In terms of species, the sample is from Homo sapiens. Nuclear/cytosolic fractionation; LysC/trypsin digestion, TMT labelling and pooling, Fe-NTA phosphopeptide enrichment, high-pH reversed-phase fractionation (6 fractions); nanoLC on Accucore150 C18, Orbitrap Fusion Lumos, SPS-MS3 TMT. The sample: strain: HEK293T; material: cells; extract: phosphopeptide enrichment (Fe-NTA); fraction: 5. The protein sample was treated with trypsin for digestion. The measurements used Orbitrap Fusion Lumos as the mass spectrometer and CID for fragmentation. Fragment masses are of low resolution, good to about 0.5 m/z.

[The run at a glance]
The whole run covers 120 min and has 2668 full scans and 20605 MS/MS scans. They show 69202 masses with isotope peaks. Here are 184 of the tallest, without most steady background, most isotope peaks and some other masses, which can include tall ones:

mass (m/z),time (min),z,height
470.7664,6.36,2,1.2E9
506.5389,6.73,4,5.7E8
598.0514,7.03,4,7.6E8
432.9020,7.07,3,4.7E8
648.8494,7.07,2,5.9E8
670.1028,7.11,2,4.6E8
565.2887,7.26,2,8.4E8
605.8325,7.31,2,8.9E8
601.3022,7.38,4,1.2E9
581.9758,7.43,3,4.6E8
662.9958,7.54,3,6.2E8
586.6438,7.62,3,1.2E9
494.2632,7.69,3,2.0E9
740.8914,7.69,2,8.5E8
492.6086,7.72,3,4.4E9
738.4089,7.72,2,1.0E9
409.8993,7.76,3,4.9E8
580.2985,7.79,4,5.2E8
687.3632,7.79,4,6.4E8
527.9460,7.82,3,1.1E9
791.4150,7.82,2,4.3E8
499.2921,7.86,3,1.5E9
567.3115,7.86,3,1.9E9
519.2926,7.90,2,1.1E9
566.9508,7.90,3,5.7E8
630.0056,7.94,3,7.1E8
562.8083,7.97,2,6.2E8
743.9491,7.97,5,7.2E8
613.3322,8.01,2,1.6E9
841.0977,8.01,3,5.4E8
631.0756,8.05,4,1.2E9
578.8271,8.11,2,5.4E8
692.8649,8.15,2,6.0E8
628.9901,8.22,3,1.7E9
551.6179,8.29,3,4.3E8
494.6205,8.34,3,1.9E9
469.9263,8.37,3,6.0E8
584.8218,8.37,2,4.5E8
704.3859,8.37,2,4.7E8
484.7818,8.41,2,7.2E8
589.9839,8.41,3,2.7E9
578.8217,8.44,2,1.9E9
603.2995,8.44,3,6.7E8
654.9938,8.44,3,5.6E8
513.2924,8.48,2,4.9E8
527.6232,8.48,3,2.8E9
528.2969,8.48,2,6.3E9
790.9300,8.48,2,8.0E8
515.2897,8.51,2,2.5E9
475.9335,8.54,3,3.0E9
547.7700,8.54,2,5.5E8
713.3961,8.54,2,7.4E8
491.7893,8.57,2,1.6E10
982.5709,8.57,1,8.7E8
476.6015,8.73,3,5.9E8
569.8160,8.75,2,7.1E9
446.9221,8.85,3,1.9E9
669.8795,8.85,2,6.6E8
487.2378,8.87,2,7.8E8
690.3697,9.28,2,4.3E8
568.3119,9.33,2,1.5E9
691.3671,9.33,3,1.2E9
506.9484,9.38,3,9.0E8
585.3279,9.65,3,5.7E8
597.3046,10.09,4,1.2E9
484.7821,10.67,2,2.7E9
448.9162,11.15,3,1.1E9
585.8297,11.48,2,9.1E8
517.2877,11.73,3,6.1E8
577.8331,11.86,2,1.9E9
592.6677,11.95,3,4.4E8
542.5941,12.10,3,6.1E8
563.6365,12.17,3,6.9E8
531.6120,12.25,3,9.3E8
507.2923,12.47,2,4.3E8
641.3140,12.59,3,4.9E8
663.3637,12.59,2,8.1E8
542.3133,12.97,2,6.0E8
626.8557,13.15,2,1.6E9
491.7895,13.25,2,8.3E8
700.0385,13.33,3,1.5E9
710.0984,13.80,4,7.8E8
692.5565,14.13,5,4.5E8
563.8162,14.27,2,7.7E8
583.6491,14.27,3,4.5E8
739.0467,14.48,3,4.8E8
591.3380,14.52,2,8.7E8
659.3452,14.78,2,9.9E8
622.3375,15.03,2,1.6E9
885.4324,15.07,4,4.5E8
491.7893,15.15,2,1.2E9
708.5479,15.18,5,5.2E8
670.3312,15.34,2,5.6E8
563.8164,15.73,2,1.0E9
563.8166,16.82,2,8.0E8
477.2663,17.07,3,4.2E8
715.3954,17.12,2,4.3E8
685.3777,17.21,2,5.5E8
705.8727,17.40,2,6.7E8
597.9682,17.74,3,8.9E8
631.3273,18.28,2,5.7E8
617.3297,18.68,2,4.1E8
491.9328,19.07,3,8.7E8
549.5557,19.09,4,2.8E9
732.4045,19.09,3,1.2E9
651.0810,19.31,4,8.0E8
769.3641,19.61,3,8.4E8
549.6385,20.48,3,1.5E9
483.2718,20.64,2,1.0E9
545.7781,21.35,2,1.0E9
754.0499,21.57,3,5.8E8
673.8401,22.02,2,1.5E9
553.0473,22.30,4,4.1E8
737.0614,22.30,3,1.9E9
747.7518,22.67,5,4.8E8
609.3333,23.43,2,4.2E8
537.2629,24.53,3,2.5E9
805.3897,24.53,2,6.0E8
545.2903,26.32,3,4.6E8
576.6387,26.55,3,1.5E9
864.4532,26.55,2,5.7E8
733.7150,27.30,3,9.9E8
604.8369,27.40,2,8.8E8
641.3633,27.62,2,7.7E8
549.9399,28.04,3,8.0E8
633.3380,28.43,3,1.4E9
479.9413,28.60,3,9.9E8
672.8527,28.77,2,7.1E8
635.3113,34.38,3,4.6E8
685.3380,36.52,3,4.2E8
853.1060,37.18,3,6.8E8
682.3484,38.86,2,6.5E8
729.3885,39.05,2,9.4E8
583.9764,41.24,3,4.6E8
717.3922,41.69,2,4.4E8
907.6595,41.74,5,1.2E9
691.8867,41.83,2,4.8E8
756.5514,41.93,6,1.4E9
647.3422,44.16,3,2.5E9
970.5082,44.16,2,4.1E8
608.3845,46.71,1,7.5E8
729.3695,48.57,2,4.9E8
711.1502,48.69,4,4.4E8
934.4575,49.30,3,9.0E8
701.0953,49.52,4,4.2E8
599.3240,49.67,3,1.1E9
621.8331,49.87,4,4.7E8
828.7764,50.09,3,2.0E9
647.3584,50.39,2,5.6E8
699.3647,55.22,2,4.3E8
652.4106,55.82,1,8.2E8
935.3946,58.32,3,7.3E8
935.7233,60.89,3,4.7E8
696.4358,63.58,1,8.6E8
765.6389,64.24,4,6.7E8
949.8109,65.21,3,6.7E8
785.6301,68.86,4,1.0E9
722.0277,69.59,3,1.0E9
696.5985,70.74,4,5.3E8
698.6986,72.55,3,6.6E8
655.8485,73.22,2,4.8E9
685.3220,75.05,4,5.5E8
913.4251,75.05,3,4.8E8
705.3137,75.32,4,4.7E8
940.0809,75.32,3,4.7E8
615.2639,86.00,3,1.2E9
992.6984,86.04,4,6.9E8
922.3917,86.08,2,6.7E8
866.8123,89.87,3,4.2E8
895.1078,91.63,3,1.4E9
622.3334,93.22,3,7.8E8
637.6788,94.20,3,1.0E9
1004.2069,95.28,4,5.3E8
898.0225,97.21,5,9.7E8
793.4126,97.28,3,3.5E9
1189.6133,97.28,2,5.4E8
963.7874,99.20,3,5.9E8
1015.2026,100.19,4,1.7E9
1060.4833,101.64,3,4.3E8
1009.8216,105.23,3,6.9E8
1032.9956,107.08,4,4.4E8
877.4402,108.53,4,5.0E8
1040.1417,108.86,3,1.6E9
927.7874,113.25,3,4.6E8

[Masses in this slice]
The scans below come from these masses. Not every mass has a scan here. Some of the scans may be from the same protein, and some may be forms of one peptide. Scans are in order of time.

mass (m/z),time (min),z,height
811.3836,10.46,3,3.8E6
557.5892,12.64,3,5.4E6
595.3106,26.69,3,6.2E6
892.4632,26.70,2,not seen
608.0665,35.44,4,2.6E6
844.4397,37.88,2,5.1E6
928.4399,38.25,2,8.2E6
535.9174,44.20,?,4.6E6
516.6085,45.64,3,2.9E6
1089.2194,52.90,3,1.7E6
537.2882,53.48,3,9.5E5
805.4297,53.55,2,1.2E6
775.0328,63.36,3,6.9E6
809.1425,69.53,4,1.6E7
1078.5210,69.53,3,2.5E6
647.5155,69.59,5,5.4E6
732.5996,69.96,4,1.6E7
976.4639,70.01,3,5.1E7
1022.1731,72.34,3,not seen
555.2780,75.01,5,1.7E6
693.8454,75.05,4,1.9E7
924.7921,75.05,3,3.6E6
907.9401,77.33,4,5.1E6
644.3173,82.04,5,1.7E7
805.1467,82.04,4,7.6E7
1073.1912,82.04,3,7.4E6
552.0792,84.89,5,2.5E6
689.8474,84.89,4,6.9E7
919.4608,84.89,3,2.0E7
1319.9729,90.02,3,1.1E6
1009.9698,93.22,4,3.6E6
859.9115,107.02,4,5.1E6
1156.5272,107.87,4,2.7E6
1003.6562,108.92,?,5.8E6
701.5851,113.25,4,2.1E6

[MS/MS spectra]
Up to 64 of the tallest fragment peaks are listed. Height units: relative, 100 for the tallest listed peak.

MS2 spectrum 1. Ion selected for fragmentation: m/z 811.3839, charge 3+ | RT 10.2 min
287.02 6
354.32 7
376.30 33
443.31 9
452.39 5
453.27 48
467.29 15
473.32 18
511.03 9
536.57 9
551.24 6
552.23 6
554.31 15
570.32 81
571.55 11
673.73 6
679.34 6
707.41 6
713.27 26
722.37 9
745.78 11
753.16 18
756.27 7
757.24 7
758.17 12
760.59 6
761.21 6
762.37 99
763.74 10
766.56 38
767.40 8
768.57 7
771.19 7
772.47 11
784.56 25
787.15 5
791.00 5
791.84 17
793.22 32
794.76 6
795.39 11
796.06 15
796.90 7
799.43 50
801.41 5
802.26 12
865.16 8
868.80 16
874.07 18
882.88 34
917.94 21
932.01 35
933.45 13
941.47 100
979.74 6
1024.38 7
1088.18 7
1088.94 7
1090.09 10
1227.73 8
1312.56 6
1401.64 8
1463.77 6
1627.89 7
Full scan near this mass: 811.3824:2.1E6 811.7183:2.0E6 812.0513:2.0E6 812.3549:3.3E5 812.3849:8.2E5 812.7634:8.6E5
Ions assigned: 376.30: y1, 473.32: y2, 570.32: y3, 707.41: y4, 354.32: y4^2+, 933.45: y6, 467.29: y6^2+, 511.03: y7^2+, 554.31: y8^2+, 713.27: y11^2+, 756.27: y12^2+, 941.47: y16^2+, 287.02: b1, 551.24: b3, 932.01: b16^2+, 791.00: y13-H2O^2+, 1024.38: y18-H3PO4^2+, 453.27: b3-H3PO4, 679.34: b5-H3PO4, 1227.73: b11-H3PO4, 1401.64: b13-H3PO4, 1627.89: b15-H3PO4, 882.88: b16-H3PO4^2+, 979.74: b18-H3PO4^2+
Potential peptides:
1. [TMT6plex]-GPS[Phospho]PEGSSSTESSPEHPPK[TMT6plex], probability 95%
Source protein: Serine/arginine repetitive matrix protein 2 (SRRM2, Q9UQ35)

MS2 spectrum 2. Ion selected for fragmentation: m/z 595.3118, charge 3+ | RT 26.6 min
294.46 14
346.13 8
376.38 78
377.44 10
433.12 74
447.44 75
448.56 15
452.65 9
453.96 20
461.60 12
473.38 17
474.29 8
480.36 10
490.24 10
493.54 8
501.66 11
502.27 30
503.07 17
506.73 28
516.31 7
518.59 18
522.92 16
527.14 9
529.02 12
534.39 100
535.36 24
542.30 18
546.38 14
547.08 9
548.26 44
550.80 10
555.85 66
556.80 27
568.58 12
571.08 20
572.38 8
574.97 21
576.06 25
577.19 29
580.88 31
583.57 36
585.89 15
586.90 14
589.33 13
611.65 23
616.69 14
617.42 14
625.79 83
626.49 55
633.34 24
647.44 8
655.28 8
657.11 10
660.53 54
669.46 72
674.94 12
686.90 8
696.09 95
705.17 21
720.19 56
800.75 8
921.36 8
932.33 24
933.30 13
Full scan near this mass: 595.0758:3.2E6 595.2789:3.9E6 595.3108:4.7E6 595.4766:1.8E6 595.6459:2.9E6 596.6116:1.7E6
Ions assigned: 376.38: y1, 447.44: y2, 534.39: y3, 633.34: y4, 921.36: b7, 461.60: b7^2+, 625.79: b10^2+, 669.46: b11^2+, 705.17: b12^2+, 660.53: b11-H2O^2+, 696.09: b12-H2O^2+, 377.44: y1 M+1, 448.56: y2 M+1, 535.36: y3 M+1
Potential peptides:
1. [TMT6plex]-TPTGS[Phospho]PATEVSAK[TMT6plex], probability 85%
2. [TMT6plex]-T[Phospho]PTGSPATEVSAK[TMT6plex], probability 5%
3. [TMT6plex]-TPTGSPAT[Phospho]EVSAK[TMT6plex], probability 5%
Positional isomers that this scan does not fully resolve.
Source protein: Lysine-specific demethylase 2B (KDM2B, Q8NHM5)

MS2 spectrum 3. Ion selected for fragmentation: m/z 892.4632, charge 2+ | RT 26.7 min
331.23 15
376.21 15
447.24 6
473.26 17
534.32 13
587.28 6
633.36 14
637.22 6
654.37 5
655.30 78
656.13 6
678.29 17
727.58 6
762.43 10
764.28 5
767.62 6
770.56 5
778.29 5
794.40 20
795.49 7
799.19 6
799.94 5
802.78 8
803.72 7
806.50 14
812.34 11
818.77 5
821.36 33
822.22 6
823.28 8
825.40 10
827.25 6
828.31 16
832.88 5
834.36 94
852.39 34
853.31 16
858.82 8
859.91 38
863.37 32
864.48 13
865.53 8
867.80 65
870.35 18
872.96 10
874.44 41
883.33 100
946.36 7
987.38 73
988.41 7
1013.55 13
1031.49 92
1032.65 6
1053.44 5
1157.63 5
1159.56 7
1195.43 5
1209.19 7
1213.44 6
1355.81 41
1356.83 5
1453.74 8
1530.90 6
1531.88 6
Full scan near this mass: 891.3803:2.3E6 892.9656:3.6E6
Same neutral mass as scan 2, in a different charge state and at about the same time. The peaks in common include scan 2's y1, y2, y3 and y4.
Ions assigned: 376.21: y1, 447.24: y2, 534.32: y3, 633.36: y4, 762.43: y5, 863.37: y6, 1031.49: y8, 1453.74: y12, 331.23: b1, 1013.55: y8-H2O, 1157.63: y10-H3PO4, 1355.81: y12-H3PO4, 678.29: y12-H3PO4^2+, 655.30: b5-H3PO4, 823.28: b7-H3PO4, 1053.44: b9-H3PO4, 883.33: parent-H2O^2+, 656.13: b5-H3PO4 M+1, 864.48: y6 M+1, 1032.65: y8 M+1, 1356.83: y12-H3PO4 M+1
Potential peptides:
1. [TMT6plex]-TPTGS[Phospho]PATEVSAK[TMT6plex], probability 95%
Source protein: Lysine-specific demethylase 2B (KDM2B, Q8NHM5)

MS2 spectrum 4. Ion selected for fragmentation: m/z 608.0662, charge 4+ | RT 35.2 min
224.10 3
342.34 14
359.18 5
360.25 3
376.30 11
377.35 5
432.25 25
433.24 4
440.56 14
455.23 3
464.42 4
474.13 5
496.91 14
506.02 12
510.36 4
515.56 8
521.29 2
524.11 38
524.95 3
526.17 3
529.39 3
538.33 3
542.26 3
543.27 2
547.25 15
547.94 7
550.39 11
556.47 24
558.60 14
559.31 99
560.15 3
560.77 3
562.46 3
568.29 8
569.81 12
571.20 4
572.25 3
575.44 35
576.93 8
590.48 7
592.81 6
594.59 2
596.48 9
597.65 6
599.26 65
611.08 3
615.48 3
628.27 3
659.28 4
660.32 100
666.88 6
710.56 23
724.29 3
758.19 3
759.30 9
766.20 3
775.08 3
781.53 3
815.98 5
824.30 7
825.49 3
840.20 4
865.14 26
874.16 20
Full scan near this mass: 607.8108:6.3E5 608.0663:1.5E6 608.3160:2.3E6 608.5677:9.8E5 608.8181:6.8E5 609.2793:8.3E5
Ions assigned: 376.30: y1, 660.32: y9^2+, 440.56: y9^3+, 710.56: y10^2+, 775.08: y11^2+, 874.16: y13^2+, 432.25: b2, 529.39: b3, 342.34: b5^2+, 556.47: b9^2+, 865.14: y13-H2O^2+, 547.25: b9-H2O^2+, 433.24: b2 M+1
Potential peptides:
1. [TMT6plex]-SDPGPPTETPSQRPS[Phospho]PLK[TMT6plex], probability 55%
2. [TMT6plex]-SDPGPPTET[Phospho]PSQRPSPLK[TMT6plex], probability 20%
3. [TMT6plex]-SDPGPPTETPS[Phospho]QRPSPLK[TMT6plex], probability 15%
Positional isomers that this scan does not fully resolve.
Source protein: FYVE, RhoGEF and PH domain-containing protein 1 (FGD1, P98174)

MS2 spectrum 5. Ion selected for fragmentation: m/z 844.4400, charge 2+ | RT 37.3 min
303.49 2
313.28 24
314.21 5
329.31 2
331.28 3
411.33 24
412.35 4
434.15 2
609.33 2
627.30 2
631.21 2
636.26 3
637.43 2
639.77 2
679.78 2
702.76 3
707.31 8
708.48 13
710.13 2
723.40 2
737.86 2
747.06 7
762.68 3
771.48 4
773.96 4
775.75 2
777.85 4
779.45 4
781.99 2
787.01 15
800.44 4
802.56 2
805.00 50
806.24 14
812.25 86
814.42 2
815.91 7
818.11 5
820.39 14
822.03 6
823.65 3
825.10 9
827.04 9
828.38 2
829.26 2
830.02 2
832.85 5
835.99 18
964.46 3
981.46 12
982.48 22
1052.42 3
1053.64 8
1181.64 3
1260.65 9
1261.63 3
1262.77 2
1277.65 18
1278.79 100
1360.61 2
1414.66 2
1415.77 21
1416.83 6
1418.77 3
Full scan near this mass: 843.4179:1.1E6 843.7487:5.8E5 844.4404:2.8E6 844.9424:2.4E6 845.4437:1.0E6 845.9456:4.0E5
Ions assigned: 329.31: y3, 981.46: y10, 1277.65: y13, 411.33: b1, 636.26: b3, 707.31: b4, 1260.65: b10, 964.46: y10-NH3, 609.33: b4-H3PO4, 1415.77: b13-H3PO4, 412.35: b1 M+1
Potential peptides:
1. [TMT6plex]-T[Phospho]PQAPASANLVGPR, probability 99%
Source protein: Serine/arginine repetitive matrix protein 2 (SRRM2, Q9UQ35)

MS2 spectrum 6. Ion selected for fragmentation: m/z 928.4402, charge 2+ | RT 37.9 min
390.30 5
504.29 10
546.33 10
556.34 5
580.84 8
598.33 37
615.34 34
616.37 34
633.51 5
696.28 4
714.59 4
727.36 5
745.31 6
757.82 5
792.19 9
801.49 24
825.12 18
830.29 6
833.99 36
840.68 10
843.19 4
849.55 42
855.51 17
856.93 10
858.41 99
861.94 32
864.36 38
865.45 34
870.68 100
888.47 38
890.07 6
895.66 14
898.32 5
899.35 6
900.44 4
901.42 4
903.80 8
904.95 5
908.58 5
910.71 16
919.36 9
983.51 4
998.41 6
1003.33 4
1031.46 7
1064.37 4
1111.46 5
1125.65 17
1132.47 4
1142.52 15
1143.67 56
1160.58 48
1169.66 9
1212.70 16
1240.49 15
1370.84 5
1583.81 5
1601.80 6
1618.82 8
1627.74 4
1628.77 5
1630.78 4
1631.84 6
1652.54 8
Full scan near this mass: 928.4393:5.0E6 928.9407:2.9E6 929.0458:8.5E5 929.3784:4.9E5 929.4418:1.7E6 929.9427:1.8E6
Ions assigned: 616.37: y6, 745.31: y7, 858.41: y8, 1143.67: y11, 390.30: b1, 546.33: b2, 998.41: b6, 1111.46: b7, 1240.49: b8, 598.33: y6-H2O, 727.36: y7-H2O, 1125.65: y11-H2O, 1212.70: y12-H3PO4, 615.34: b3-H3PO4, 696.28: b3-NH3, 849.55: b5-H2O, 900.44: b6-H3PO4, 1142.52: b8-H3PO4, 1583.81: b13-H3PO4, 792.19: b4-H2O or b13-H3PO4^2+, 919.36: parent-H2O^2+
Potential peptides:
1. [TMT6plex]-C[Carbamidomethyl]RS[Phospho]PGMLEPLGSSR, probability 45%
2. [TMT6plex]-C[Carbamidomethyl]RSPGMLEPLGSS[Phospho]R, probability 40%
3. [TMT6plex]-C[Carbamidomethyl]RSPGMLEPLGS[Phospho]SR, probability 15%
Positional isomers that this scan does not fully resolve.
Source protein: Serine/arginine repetitive matrix protein 2 (SRRM2, Q9UQ35)

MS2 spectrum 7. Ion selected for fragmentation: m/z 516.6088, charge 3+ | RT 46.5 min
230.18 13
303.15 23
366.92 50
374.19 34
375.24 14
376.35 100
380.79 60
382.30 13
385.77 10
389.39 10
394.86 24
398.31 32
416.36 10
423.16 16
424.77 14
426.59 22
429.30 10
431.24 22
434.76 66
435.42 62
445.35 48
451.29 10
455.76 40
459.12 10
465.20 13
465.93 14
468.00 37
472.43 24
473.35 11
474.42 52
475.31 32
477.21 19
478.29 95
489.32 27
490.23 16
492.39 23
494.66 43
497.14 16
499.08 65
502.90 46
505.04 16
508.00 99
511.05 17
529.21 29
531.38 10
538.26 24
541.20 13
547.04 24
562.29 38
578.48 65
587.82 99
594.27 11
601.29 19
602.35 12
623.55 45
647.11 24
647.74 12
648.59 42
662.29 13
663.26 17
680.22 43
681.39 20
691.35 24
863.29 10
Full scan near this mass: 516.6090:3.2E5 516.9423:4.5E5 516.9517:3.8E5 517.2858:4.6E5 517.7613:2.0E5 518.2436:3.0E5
Ions assigned: 303.15: y3, 374.19: y4, 601.29: y6, 434.76: y9^2+, 508.00: b2, 680.22: b4, 424.77: b6^2+, 474.42: b7^2+, 531.38: b8^2+, 587.82: b9^2+, 623.55: b10^2+, 662.29: b4-H2O, 681.39: b4 M+1
Potential peptides:
1. [TMT6plex]-T[Phospho]PTAPAVNLAGAR, probability 75%
2. [TMT6plex]-TPT[Phospho]APAVNLAGAR, probability 15%
Positional isomers that this scan does not fully resolve.
Source protein: Serine/arginine repetitive matrix protein 2 (SRRM2, Q9UQ35)

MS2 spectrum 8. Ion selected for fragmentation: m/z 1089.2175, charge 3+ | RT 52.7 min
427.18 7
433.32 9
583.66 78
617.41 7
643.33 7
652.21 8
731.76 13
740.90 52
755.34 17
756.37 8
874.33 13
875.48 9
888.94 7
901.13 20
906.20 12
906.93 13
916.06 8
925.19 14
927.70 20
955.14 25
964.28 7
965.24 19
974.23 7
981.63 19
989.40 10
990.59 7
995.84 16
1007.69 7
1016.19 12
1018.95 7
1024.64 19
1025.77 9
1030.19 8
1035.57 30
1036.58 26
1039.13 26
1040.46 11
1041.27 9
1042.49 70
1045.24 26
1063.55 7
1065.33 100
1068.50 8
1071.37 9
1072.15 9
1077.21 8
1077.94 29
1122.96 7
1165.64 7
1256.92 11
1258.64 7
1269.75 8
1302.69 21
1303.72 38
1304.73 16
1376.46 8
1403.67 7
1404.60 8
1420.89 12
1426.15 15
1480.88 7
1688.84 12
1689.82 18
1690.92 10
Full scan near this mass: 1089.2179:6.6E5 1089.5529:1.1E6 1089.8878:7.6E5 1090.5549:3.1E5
Ions assigned: 433.32: y2, 617.41: y4, 874.33: y6, 989.40: y7, 1302.69: y10, 1403.67: y11, 1688.84: y14, 755.34: b3, 1165.64: b7, 583.66: b7^2+, 888.94: b13^2+, 740.90: b11-H3PO4^2+, 1065.33: b17-H2O^2+, 756.37: b3 M+1, 875.48: y6 M+1, 990.59: y7 M+1
Potential peptides:
1. [TMT6plex]-APK[TMT6plex]PPTDGSTS[Phospho]PTSTPSEDQEALGK[TMT6plex], probability 60%
2. [TMT6plex]-APK[TMT6plex]PPTDGSTSPTST[Phospho]PSEDQEALGK[TMT6plex], probability 10%
3. [TMT6plex]-APK[TMT6plex]PPTDGS[Phospho]TSPTSTPSEDQEALGK[TMT6plex], probability 5%
4. [TMT6plex]-APK[TMT6plex]PPTDGSTSPTS[Phospho]TPSEDQEALGK[TMT6plex], probability 5%
Positional isomers that this scan does not fully resolve.
Source protein: Lysine-specific demethylase 2B (KDM2B, Q8NHM5)

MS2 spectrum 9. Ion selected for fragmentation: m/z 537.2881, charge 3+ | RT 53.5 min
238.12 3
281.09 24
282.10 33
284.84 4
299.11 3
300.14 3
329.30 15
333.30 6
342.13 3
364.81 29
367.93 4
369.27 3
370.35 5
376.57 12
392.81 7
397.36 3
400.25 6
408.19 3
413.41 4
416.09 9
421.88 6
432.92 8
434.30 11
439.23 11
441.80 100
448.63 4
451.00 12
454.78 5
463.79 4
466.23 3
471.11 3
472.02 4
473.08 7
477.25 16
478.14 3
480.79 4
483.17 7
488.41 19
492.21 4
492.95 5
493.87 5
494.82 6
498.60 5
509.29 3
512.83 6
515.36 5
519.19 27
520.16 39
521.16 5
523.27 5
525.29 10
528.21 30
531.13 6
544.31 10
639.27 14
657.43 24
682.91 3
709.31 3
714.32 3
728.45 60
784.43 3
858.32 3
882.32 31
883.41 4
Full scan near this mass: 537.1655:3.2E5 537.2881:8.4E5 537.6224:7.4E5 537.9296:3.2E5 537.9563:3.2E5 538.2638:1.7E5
Ions assigned: 333.30: y3, 434.30: y4, 714.32: y6, 882.32: y8, 441.80: y8^2+, 477.25: y9^2+, 544.31: b4, 657.43: b5, 329.30: b5^2+, 728.45: b6, 364.81: b6^2+, 416.09: y4-H2O, 784.43: y8-H3PO4, 520.16: y11-H3PO4^2+, 639.27: b11^2+ or b5-H2O, 883.41: y8 M+1
Potential peptides:
1. [TMT6plex]-TAAALAPAS[Phospho]LTSAR, probability 90%
2. [TMT6plex]-TAAALAPASLT[Phospho]SAR, probability 5%
Positional isomers that this scan does not fully resolve.
Source protein: Serine/arginine repetitive matrix protein 2 (SRRM2, Q9UQ35)

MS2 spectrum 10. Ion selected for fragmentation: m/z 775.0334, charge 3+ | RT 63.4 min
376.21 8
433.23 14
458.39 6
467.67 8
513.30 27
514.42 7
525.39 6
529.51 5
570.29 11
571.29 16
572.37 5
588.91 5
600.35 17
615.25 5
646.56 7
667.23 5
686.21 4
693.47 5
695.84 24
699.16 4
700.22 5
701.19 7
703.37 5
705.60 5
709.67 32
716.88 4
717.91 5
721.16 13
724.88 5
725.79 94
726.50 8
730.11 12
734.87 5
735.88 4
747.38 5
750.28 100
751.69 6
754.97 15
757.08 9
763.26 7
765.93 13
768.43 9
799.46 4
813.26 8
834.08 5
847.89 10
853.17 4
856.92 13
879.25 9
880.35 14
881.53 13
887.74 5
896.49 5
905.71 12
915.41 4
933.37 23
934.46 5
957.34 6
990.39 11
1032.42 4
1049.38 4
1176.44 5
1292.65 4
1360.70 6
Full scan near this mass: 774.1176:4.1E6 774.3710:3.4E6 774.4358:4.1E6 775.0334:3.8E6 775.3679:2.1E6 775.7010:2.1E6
Ions assigned: 513.30: y4, 600.35: y5, 768.43: y7, 433.23: y8^2+, 1032.42: y9, 667.23: y11^2+, 695.84: y12^2+, 896.49: y17^2+, 747.38: b6, 933.37: b8, 1176.44: b10, 588.91: b10^2+, 730.11: b12^2+, 525.39: y10-H3PO4^2+, 1292.65: y12-H3PO4, 847.89: y17-H3PO4^2+, 571.29: b4-H2O, 915.41: b8-H2O, 1360.70: b12-H3PO4, 856.92: b16-H3PO4^2+, 467.67: y9-H3PO4^2+ or b8^2+, 905.71: b17-H3PO4^2+ or b16^2+, 990.39: b9 or y19^2+, 514.42: y4 M+1
Potential peptides:
1. [TMT6plex]-NSTGGTSVGWDS[Phospho]PPASPLQR, probability 98%
Source protein: Alpha-1-syntrophin (SNTA1, Q13424)

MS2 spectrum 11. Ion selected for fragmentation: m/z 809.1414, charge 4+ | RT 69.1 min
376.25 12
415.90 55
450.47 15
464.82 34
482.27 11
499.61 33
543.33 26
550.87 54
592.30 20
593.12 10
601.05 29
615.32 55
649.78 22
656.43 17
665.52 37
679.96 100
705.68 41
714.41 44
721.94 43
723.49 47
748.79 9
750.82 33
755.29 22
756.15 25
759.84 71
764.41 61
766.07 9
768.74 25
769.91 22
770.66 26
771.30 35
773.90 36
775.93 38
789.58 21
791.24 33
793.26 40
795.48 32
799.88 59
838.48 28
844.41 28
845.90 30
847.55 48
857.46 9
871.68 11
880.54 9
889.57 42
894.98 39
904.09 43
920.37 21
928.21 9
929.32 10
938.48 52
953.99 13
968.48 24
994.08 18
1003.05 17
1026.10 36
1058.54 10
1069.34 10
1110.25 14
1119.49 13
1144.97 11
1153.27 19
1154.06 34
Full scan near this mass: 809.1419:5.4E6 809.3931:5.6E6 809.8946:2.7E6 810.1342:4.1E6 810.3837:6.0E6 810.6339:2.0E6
Ions assigned: 376.25: y1, 592.30: y6^2+, 894.98: y11^2+, 938.48: y12^2+, 1003.05: y13^2+, 482.27: b2, 464.82: b6^2+, 550.87: b8^2+, 615.32: b9^2+, 679.96: b10^2+, 723.49: b11^2+, 773.90: b12^2+, 847.55: b13^2+, 904.09: b14^2+, 968.48: b15^2+, 1026.10: b16^2+, 1069.34: b17^2+, 450.47: y4-H3PO4^2+, 838.48: b13-H2O^2+, 714.41: y8^2+ or b11-H2O^2+
Potential peptides:
1. [TMT6plex]-DHFGLEGDEESTM[Oxidation]LEDSVS[Phospho]PK[TMT6plex]K[TMT6plex], probability 98%
Source protein: Talin-1 (TLN1, Q9Y490)

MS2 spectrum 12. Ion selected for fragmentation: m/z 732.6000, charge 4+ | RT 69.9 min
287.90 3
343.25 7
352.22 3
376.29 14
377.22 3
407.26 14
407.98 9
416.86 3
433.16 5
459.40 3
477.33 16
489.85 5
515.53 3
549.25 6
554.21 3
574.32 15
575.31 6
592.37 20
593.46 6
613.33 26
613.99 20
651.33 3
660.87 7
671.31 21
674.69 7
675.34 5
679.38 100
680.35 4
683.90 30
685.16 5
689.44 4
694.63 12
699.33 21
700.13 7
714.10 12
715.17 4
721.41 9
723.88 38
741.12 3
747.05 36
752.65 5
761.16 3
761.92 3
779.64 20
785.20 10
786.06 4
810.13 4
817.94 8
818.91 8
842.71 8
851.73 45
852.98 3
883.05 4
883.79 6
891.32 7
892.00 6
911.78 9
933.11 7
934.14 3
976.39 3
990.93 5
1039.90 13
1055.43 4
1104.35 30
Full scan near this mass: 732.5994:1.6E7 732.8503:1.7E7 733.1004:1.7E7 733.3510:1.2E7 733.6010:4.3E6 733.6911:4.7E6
Ions assigned: 376.29: y1, 477.33: y2, 592.37: y3, 721.41: y4, 851.73: y11^2+, 343.25: b1, 407.26: b3^2+, 613.33: b7^2+, 810.13: b10^2+, 1039.90: b13^2+, 1104.35: b14^2+, 459.40: y2-H2O, 761.16: b10-H3PO4^2+, 933.11: b12-H3PO4^2+, 377.22: y1 M+1, 593.46: y3 M+1
Potential peptides:
1. [TMT6plex]-LLK[TMT6plex]PGEEPS[Phospho]EYT[Phospho]DEEDTK[TMT6plex], probability 85%
2. [TMT6plex]-LLK[TMT6plex]PGEEPS[Phospho]EY[Phospho]TDEEDTK[TMT6plex], probability 10%
Positional isomers that this scan does not fully resolve.
Source protein: Membrane-associated progesterone receptor component 2 (PGRMC2, O15173)

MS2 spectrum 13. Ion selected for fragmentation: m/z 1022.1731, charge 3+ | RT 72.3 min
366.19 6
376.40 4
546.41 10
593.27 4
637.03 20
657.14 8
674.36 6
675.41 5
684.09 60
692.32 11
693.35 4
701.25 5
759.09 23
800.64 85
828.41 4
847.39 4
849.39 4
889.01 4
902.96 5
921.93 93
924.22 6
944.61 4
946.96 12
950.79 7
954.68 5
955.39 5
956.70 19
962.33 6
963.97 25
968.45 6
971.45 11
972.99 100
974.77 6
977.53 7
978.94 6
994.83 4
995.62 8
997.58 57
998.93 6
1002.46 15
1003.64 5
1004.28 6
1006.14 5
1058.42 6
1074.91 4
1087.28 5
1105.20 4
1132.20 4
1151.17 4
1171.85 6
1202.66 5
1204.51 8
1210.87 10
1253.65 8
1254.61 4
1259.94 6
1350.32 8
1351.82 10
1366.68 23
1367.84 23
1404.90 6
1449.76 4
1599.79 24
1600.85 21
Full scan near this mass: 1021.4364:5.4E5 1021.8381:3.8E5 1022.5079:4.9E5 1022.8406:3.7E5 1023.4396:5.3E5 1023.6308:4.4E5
Ions assigned: 546.41: y3, 971.45: y7, 1058.42: y8, 1366.68: y11, 684.09: y11^2+, 657.14: b4, 637.03: b9^2+, 701.25: b10^2+, 759.09: b11^2+, 1449.76: y12-H3PO4, 847.39: y14-H3PO4^2+, 692.32: b10-H2O^2+, 1599.79: b12-H3PO4, 800.64: b12-H3PO4^2+, 954.68: b15-H3PO4^2+, 997.58: b16-H3PO4^2+, 1210.87: b20-H3PO4^2+, 1367.84: y11 M+1, 1600.85: b12-H3PO4 M+1
Potential peptides:
1. [TMT6plex]-LLNSTNREDEDT[Phospho]PPNSPNVDLGK[TMT6plex] isolated at M+1, probability 85%
Source protein: FYVE, RhoGEF and PH domain-containing protein 1 (FGD1, P98174)

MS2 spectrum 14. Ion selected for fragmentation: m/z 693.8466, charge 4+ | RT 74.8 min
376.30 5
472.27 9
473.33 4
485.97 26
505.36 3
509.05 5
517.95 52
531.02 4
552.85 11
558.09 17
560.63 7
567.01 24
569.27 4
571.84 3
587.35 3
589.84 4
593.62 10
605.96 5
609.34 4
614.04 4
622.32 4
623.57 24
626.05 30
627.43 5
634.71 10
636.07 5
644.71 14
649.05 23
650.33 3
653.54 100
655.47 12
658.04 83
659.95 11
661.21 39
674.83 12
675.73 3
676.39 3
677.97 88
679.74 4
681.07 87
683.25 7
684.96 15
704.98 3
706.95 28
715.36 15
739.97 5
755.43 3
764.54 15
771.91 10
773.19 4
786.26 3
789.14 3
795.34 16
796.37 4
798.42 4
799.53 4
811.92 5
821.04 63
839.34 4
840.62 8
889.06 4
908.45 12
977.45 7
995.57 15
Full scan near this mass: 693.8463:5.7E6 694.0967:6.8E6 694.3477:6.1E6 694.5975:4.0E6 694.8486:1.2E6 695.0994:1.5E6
Ions assigned: 376.30: y1, 505.36: y2, 517.95: y6^2+, 706.95: y9^2+, 764.54: y10^2+, 593.62: y12^3+, 472.27: b2, 569.27: b3, 795.34: b5, 908.45: b6, 995.57: b7, 567.01: b8^2+, 623.57: b9^2+, 681.07: b10^2+, 609.34: y8-H3PO4^2+, 715.36: y10-H3PO4^2+, 771.91: y11-H3PO4^2+, 840.62: y12-H3PO4^2+, 977.45: b7-H2O, 658.04: y9-H3PO4^2+ or y8^2+, 821.04: y11^2+ or b13-H3PO4^2+, 473.33: b2 M+1, 796.37: b5 M+1
Potential peptides:
1. [TMT6plex]-ELPPELSHLDPNS[Phospho]PM[Oxidation]REEK[TMT6plex], probability 99%
Source protein: Chromatin remodeling regulator CECR2 (CECR2, Q9BXF3)

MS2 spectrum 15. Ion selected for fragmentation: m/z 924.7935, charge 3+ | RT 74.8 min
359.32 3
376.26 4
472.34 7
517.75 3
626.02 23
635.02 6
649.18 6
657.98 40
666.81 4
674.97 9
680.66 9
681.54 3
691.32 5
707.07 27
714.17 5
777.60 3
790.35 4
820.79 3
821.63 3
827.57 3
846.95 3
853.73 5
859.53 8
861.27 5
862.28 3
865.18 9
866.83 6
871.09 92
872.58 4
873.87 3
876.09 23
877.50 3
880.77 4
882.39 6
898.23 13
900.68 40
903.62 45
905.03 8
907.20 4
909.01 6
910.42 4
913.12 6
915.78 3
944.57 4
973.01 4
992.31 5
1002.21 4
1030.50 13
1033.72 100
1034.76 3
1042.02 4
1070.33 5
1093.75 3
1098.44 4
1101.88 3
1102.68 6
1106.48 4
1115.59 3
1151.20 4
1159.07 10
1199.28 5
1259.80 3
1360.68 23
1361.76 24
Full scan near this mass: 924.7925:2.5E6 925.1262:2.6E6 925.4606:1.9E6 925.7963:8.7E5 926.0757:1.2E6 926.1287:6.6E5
Same neutral mass as scan 14, in a different charge state and at about the same time. Recurring here: that scan's b2, b10^2+, y1 and y9^2+.
Ions assigned: 376.26: y1, 790.35: y4, 707.07: y9^2+, 1151.20: y17^2+, 472.34: b2, 1360.68: b10, 680.66: b10^2+, 657.98: y9-H3PO4^2+, 1159.07: y18-H3PO4^2+
Potential peptides:
1. [TMT6plex]-ELPPELSHLDPNS[Phospho]PM[Oxidation]REEK[TMT6plex], probability 99%
Source protein: Chromatin remodeling regulator CECR2 (CECR2, Q9BXF3)

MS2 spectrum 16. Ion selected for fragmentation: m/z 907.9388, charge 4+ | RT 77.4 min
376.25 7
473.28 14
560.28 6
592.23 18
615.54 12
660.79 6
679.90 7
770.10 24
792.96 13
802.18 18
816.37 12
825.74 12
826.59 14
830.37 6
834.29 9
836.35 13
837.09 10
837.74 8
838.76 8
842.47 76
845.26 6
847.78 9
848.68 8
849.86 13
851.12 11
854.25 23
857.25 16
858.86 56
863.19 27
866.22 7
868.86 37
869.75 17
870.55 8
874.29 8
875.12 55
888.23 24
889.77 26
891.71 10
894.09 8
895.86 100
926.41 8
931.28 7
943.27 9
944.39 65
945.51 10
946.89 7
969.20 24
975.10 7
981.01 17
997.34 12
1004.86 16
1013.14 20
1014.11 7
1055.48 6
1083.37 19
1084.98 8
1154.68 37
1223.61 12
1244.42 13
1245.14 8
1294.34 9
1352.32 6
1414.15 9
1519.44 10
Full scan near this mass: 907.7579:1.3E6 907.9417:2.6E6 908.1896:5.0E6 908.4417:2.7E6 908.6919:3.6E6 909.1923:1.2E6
Ions assigned: 376.25: y1, 473.28: y2, 997.34: y7, 875.12: y15^2+, 1004.86: y18^2+, 1055.48: y19^2+, 770.10: y21^3+, 895.86: y24^3+, 816.37: b6, 944.39: b7, 1352.32: b25^2+, 826.59: y15-H3PO4^2+, 1223.61: b10-H3PO4, 891.71: b16-H3PO4^2+, 1154.68: b9 or y21^2+, 1294.34: y24-H3PO4^2+ or y23^2+, 945.51: b7 M+1
Potential peptides:
1. [TMT6plex]-ELGTGEQPLS[Phospho]PTTATSPYGGGHALAGQTS[Phospho]PK[TMT6plex], probability 45%
2. [TMT6plex]-ELGTGEQPLS[Phospho]PTTATSPYGGGHALAGQT[Phospho]SPK[TMT6plex], probability 45%
Positional isomers that this scan does not fully resolve.
Source protein: Sterile alpha motif domain-containing protein 11 (SAMD11, Q96NU1)

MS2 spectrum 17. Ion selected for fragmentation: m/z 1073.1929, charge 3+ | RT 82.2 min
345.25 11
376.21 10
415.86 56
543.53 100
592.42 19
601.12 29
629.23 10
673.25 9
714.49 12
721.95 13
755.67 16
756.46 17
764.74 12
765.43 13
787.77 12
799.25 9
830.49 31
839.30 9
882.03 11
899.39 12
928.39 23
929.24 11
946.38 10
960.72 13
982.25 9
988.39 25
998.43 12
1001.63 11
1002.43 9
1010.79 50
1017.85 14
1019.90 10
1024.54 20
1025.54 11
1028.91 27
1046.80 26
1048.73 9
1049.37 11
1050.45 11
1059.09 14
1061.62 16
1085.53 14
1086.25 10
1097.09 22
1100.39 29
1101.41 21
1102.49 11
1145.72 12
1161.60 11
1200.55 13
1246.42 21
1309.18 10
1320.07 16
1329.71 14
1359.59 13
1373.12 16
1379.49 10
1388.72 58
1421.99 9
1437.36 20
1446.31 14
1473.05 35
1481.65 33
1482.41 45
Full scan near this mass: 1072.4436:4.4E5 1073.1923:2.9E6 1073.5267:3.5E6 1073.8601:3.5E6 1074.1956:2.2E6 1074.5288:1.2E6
Against scan 11, the neutral mass is about 15.98 Da lighter. Shared peaks include scan 11's y1 and y6^2+. Moved by the same mass, divided by the ion's charge: that scan's b13^2+ to 839.30, b15^2+ to 960.72, b16^2+ to 1017.85, b17^2+ to 1061.62.
Ions assigned: 376.21: y1, 830.49: y3, 415.86: y3^2+, 592.42: y6^2+, 1437.36: y21^2+, 345.25: b1, 629.23: b3, 799.25: b5, 928.39: b6, 1100.39: b8, 839.30: b13^2+, 960.72: b15^2+, 1017.85: b16^2+, 1061.62: b17^2+, 1421.99: b21^2+, 899.39: y4-H3PO4, 1085.53: y6-H3PO4, 543.53: y6-H3PO4^2+, 1200.55: y7-H3PO4, 1329.71: y8-H3PO4, 1010.79: y14-H3PO4^2+, 601.12: a3 or y7-H3PO4^2+, 714.49: y8^2+ or b11-H2O^2+, 1145.72: y16^2+ or b19-H3PO4^2+, 929.24: b6 M+1, 1101.41: b8 M+1
Potential peptides:
1. [TMT6plex]-DHFGLEGDEESTMLEDSVS[Phospho]PK[TMT6plex]K[TMT6plex], probability 90%
2. [TMT6plex]-DHFGLEGDEESTMLEDS[Phospho]VSPK[TMT6plex]K[TMT6plex], probability 5%
Positional isomers that this scan does not fully resolve.
Source protein: Talin-1 (TLN1, Q9Y490)

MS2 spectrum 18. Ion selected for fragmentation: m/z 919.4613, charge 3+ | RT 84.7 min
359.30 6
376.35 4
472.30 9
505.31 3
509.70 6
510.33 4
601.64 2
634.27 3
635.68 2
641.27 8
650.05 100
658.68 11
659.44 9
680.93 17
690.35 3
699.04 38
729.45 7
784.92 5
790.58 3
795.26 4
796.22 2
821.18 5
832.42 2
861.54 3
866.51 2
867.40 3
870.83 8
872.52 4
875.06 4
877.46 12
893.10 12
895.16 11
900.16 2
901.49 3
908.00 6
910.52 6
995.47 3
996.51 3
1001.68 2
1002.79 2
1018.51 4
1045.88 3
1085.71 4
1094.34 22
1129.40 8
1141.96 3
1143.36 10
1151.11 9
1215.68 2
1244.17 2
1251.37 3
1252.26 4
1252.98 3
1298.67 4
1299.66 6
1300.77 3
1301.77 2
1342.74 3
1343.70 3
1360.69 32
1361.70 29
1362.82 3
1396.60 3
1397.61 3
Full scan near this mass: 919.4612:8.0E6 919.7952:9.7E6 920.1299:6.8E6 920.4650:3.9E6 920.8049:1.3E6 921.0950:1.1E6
Compared with scan 14, the neutral mass is about 16.00 Da lighter. Recurring here: scan 14's b2, b7, b10^2+, y1 and y2. Moved by the same mass, divided by the ion's charge: that scan's y9^2+ to 699.04.
Ions assigned: 376.35: y1, 505.31: y2, 634.27: y3, 790.58: y4, 1018.51: y6, 1299.66: y8, 1396.60: y9, 699.04: y9^2+, 1143.36: y17^2+, 472.30: b2, 995.47: b7, 1360.69: b10, 680.93: b10^2+, 729.45: b11^2+, 1298.67: y9-H3PO4, 650.05: y9-H3PO4^2+, 832.42: y12-H3PO4^2+, 1342.74: b10-H2O, 821.18: b13-H3PO4^2+, 1094.34: y17-H3PO4^2+ or y16^2+, 996.51: b7 M+1, 1300.77: y8 M+1, 1343.70: b10-H2O M+1, 1361.70: b10 M+1, 1397.61: y9 M+1
Potential peptides:
1. [TMT6plex]-ELPPELSHLDPNS[Phospho]PMREEK[TMT6plex], probability 99%
Source protein: Chromatin remodeling regulator CECR2 (CECR2, Q9BXF3)

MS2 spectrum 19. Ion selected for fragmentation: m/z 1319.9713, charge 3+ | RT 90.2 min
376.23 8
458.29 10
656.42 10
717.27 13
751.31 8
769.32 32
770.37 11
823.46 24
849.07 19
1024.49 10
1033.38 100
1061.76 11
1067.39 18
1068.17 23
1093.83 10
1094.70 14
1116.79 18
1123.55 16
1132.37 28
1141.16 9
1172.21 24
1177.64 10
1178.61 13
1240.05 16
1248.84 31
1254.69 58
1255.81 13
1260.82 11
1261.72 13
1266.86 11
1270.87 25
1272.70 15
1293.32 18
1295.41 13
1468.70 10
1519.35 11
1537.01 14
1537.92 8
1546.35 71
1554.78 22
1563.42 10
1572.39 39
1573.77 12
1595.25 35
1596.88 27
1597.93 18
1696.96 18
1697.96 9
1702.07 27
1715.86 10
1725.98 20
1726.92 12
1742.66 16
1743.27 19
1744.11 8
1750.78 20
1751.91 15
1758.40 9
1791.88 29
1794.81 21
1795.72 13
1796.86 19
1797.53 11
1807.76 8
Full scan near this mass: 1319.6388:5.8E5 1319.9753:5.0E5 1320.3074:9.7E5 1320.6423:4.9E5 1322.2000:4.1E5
Ions assigned: 376.23: y1, 717.27: y4, 1468.70: y24^2+, 1595.25: y27^2+, 1750.78: y30^2+, 1807.76: y31^2+, 458.29: b2, 656.42: b4, 769.32: b5, 1123.55: b9, 1596.88: b14, 1725.98: b15, 1791.88: b31^2+, 1068.17: y17-H3PO4^2+, 1758.40: y31-H3PO4^2+, 1572.39: b28-H3PO4^2+, 1546.35: y27-H3PO4^2+ or y26^2+, 1702.07: y30-H3PO4^2+ or y29^2+, 770.37: b5 M+1, 1597.93: b14 M+1, 1726.92: b15 M+1
Potential peptides:
1. [TMT6plex]-DLPTIPGVTSPSSDEPPMEASQSHLRN[Deamidated]S[Phospho]PEDK[TMT6plex], probability 70%
2. [TMT6plex]-DLPTIPGVTSPSSDEPPMEASQ[Deamidated]SHLRNS[Phospho]PEDK[TMT6plex], probability 15%
Source protein: Eukaryotic translation initiation factor 4E-binding protein 1 (EIF4EBP1, Q13541), if the peptide is right

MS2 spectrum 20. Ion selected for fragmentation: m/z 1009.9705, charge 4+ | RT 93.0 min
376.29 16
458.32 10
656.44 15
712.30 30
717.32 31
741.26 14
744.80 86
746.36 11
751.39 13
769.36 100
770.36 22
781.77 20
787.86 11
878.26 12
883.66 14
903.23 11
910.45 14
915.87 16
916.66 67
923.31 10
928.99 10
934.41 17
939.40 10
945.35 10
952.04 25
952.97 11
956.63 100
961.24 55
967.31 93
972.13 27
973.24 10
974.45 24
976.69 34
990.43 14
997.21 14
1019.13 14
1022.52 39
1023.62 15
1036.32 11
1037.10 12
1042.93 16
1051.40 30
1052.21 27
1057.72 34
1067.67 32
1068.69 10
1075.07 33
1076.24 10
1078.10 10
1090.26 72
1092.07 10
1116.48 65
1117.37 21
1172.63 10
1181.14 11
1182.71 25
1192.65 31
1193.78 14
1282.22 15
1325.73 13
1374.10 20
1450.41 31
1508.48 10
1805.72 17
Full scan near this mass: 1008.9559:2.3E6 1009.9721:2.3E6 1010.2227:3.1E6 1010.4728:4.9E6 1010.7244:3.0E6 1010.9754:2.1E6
Ions assigned: 376.29: y1, 717.32: y4, 746.36: y10^2+, 1116.48: y17^2+, 744.80: y17^3+, 1181.14: y18^2+, 787.86: y18^3+, 1282.22: y20^2+, 1325.73: y21^2+, 1374.10: y22^2+, 916.66: y22^3+, 972.13: y23^3+, 1090.26: y27^3+, 458.32: b2, 656.44: b4, 769.36: b5, 923.31: b7, 1022.52: b8, 1805.72: b15, 952.04: b16^2+, 751.39: b5-H2O, 1192.65: b10-H3PO4, 1075.07: b28-H3PO4^3+, 712.30: y16^3+ or y17-H3PO4^3+, 1019.13: y16-H3PO4^2+ or b27-H3PO4^3+, 1067.67: y17-H3PO4^2+ or y16^2+, 1508.48: y24^2+ or y25-H3PO4^2+, 770.36: b5 M+1, 1023.62: b8 M+1, 1193.78: b10-H3PO4 M+1
Potential peptides:
1. [TMT6plex]-DLPTIPGVTS[Phospho]PSSDEPPMEASQSHLRNS[Phospho]PEDK[TMT6plex], probability 55%
2. [TMT6plex]-DLPTIPGVTS[Phospho]PSSDEPPMEAS[Phospho]QSHLRNSPEDK[TMT6plex], probability 10%
3. [TMT6plex]-DLPTIPGVTS[Phospho]PSSDEPPMEASQS[Phospho]HLRNSPEDK[TMT6plex], probability 10%
4. [TMT6plex]-DLPTIPGVT[Phospho]SPSSDEPPMEASQSHLRNS[Phospho]PEDK[TMT6plex], probability 5%
Positional isomers that this scan does not fully resolve.
Source protein: Eukaryotic translation initiation factor 4E-binding protein 1 (EIF4EBP1, Q13541), if the peptide is right

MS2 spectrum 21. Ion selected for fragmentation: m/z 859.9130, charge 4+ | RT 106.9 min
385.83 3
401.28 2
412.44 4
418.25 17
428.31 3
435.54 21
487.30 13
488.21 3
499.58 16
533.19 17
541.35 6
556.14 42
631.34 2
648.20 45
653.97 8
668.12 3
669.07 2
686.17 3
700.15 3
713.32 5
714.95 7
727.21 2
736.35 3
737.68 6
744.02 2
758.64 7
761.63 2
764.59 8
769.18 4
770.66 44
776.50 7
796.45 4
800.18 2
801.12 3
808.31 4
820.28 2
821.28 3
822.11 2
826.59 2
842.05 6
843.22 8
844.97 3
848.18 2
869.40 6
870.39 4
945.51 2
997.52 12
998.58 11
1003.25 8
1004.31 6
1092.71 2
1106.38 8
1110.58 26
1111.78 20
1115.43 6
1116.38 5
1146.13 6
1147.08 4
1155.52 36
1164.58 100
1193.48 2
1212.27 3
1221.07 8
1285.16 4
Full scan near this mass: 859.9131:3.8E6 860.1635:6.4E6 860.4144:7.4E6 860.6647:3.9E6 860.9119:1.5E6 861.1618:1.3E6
Ions assigned: 487.30: y5, 668.12: y6, 769.18: y7, 1003.25: y9, 428.31: b2, 541.35: b3, 713.32: b5, 770.66: b6, 869.40: b7, 435.54: b7^2+, 997.52: b8, 499.58: b8^2+, 556.14: b9^2+, 1110.58: b9 or b20^2+, 488.21: y5 M+1, 669.07: y6 M+1, 870.39: b7 M+1, 1004.31: y9 M+1
Potential peptides:
1. [TMT6plex]-VVLGDGVQLPPGDYSTT[Phospho]PGGTLFSTT[Phospho]PGGTR, probability 45%
2. [TMT6plex]-VVLGDGVQLPPGDYS[Phospho]TTPGGTLFSTT[Phospho]PGGTR, probability 25%
3. [TMT6plex]-VVLGDGVQLPPGDYST[Phospho]TPGGTLFSTT[Phospho]PGGTR, probability 10%
Positional isomers that this scan does not fully resolve.
Source protein: Eukaryotic translation initiation factor 4E-binding protein 1 (EIF4EBP1, Q13541), if the peptide is right

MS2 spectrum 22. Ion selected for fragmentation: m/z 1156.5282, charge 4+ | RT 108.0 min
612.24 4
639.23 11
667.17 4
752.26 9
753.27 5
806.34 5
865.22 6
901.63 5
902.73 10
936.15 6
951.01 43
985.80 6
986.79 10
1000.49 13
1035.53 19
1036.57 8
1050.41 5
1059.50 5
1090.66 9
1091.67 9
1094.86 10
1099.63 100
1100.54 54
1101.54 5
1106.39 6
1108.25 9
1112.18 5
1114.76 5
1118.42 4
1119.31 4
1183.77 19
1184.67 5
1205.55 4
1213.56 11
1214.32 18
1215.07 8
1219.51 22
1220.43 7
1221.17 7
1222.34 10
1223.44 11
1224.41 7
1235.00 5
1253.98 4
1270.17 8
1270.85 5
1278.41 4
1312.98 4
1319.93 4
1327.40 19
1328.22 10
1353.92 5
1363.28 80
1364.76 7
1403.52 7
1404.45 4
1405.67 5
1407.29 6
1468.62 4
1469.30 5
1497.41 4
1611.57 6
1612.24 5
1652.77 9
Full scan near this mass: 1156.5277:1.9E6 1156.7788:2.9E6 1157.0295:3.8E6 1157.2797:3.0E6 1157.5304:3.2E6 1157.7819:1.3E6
Ions assigned: 639.23: y5, 752.26: y6, 865.22: y7, 1222.34: y10, 1403.52: y11, 1213.56: y22^2+, 1312.98: y24^2+, 806.34: b11^2+, 1035.53: b15^2+, 1099.63: b16^2+, 1183.77: b18^2+, 1219.51: b19^2+, 1327.40: b21^2+, 1090.66: b16-H2O^2+, 1652.77: b28-H3PO4^2+, 753.27: y6 M+1, 1404.45: y11 M+1
Potential peptides:
1. [TMT6plex]-K[TMT6plex]EPDAEPAEGEEEEAQPAATDAPNGDLT[Phospho]PEMILSMMDR, probability 90%
Source protein: Transcriptional repressor CTCF (CTCF, P49711)

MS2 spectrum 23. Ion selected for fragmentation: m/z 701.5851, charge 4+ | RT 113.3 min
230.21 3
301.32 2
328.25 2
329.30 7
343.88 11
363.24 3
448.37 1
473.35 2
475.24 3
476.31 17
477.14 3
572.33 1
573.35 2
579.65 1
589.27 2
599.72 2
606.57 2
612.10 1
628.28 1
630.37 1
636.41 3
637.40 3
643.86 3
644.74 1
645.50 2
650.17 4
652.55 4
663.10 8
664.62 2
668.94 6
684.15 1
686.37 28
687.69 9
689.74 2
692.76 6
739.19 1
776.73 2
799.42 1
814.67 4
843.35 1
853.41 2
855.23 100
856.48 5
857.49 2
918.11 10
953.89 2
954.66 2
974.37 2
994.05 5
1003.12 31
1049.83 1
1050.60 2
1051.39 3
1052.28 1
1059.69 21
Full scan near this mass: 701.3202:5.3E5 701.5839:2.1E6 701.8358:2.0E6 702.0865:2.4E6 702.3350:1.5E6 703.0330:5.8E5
Ions assigned: none
Potential peptides: unidentified

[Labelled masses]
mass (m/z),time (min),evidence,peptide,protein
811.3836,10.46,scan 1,[TMT6plex]-GPS[Phospho]PEGSSSTESSPEHPPK[TMT6plex],SRRM2
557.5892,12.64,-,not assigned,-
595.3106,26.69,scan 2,[TMT6plex]-TPTGS[Phospho]PATEVSAK[TMT6plex] (site uncertain),KDM2B
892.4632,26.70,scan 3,[TMT6plex]-TPTGS[Phospho]PATEVSAK[TMT6plex],KDM2B
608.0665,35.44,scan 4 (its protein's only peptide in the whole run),[TMT6plex]-SDPGPPTETPSQRPS[Phospho]PLK[TMT6plex] (site uncertain),FGD1 (rests on one peptide)
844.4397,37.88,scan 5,[TMT6plex]-T[Phospho]PQAPASANLVGPR,SRRM2
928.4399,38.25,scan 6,[TMT6plex]-C[Carbamidomethyl]RS[Phospho]PGMLEPLGSSR (site uncertain),SRRM2
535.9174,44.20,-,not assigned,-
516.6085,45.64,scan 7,[TMT6plex]-T[Phospho]PTAPAVNLAGAR (site uncertain),SRRM2
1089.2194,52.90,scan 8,[TMT6plex]-APK[TMT6plex]PPTDGSTS[Phospho]PTSTPSEDQEALGK[TMT6plex] (site uncertain),KDM2B
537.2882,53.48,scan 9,[TMT6plex]-TAAALAPAS[Phospho]LTSAR (site uncertain),SRRM2
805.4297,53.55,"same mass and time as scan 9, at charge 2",[TMT6plex]-TAAALAPAS[Phospho]LTSAR (site uncertain),SRRM2
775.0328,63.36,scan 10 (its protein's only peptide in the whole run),[TMT6plex]-NSTGGTSVGWDS[Phospho]PPASPLQR,SNTA1 (rests on one peptide)
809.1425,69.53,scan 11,[TMT6plex]-DHFGLEGDEESTM[Oxidation]LEDSVS[Phospho]PK[TMT6plex]K[TMT6plex],TLN1
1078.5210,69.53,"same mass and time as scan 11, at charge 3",[TMT6plex]-DHFGLEGDEESTM[Oxidation]LEDSVS[Phospho]PK[TMT6plex]K[TMT6plex],TLN1
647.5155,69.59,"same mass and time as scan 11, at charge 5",[TMT6plex]-DHFGLEGDEESTM[Oxidation]LEDSVS[Phospho]PK[TMT6plex]K[TMT6plex],TLN1
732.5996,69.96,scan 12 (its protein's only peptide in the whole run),[TMT6plex]-LLK[TMT6plex]PGEEPS[Phospho]EYT[Phospho]DEEDTK[TMT6plex] (site uncertain),PGRMC2 (rests on one peptide)
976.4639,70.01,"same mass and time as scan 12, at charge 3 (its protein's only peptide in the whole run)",[TMT6plex]-LLK[TMT6plex]PGEEPS[Phospho]EYT[Phospho]DEEDTK[TMT6plex] (site uncertain),PGRMC2 (rests on one peptide)
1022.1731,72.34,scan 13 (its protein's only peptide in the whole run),[TMT6plex]-LLNSTNREDEDT[Phospho]PPNSPNVDLGK[TMT6plex] isolated at M+1,FGD1 (rests on one peptide)
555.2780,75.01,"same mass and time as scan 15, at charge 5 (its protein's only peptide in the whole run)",[TMT6plex]-ELPPELSHLDPNS[Phospho]PM[Oxidation]REEK[TMT6plex],CECR2 (rests on one peptide)
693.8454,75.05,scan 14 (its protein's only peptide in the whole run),[TMT6plex]-ELPPELSHLDPNS[Phospho]PM[Oxidation]REEK[TMT6plex],CECR2 (rests on one peptide)
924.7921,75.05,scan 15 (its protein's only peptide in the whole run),[TMT6plex]-ELPPELSHLDPNS[Phospho]PM[Oxidation]REEK[TMT6plex],CECR2 (rests on one peptide)
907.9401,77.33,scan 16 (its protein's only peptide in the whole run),[TMT6plex]-ELGTGEQPLS[Phospho]PTTATSPYGGGHALAGQTS[Phospho]PK[TMT6plex] (site uncertain),SAMD11 (rests on one peptide)
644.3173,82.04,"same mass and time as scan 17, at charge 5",[TMT6plex]-DHFGLEGDEESTMLEDSVS[Phospho]PK[TMT6plex]K[TMT6plex] (site uncertain),TLN1
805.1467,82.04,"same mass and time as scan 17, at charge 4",[TMT6plex]-DHFGLEGDEESTMLEDSVS[Phospho]PK[TMT6plex]K[TMT6plex] (site uncertain),TLN1
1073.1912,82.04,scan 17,[TMT6plex]-DHFGLEGDEESTMLEDSVS[Phospho]PK[TMT6plex]K[TMT6plex] (site uncertain),TLN1
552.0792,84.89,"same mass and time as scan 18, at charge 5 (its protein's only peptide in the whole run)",[TMT6plex]-ELPPELSHLDPNS[Phospho]PMREEK[TMT6plex],CECR2 (rests on one peptide)
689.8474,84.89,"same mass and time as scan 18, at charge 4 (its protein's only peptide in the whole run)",[TMT6plex]-ELPPELSHLDPNS[Phospho]PMREEK[TMT6plex],CECR2 (rests on one peptide)
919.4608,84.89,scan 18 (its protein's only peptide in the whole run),[TMT6plex]-ELPPELSHLDPNS[Phospho]PMREEK[TMT6plex],CECR2 (rests on one peptide)
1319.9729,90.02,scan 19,[TMT6plex]-DLPTIPGVTSPSSDEPPMEASQSHLRN[Deamidated]S[Phospho]PEDK[TMT6plex] (uncertain),"EIF4EBP1, if the peptide is right"
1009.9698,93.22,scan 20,[TMT6plex]-DLPTIPGVTS[Phospho]PSSDEPPMEASQSHLRNS[Phospho]PEDK[TMT6plex] (uncertain),"EIF4EBP1, if the peptide is right"
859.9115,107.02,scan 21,[TMT6plex]-VVLGDGVQLPPGDYSTT[Phospho]PGGTLFSTT[Phospho]PGGTR (only a guess),"EIF4EBP1, if the peptide is right"
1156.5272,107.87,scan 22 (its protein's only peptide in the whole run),[TMT6plex]-K[TMT6plex]EPDAEPAEGEEEEAQPAATDAPNGDLT[Phospho]PEMILSMMDR,CTCF (rests on one peptide)
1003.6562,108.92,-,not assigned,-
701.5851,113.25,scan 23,not assigned,-

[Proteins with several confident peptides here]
- Scans 1, 5, 6, 7 and 9: 5 peptides of Serine/arginine repetitive matrix protein 2 (SRRM2, Q9UQ35). These scans cover residues 1646-1664, 2130-2143, 2289-2301, 2329-2342 and 2357-2370 of its 2752 residues.
- Scans 2, 3 and 8: 2 peptides of Lysine-specific demethylase 2B (KDM2B, Q8NHM5). These scans cover residues 435-459 and 493-505 of its 1336 residues.
- Scans 4 and 13: 2 peptides of FYVE, RhoGEF and PH domain-containing protein 1 (FGD1, P98174). These scans cover residues 135-152 and 700-722 of its 961 residues.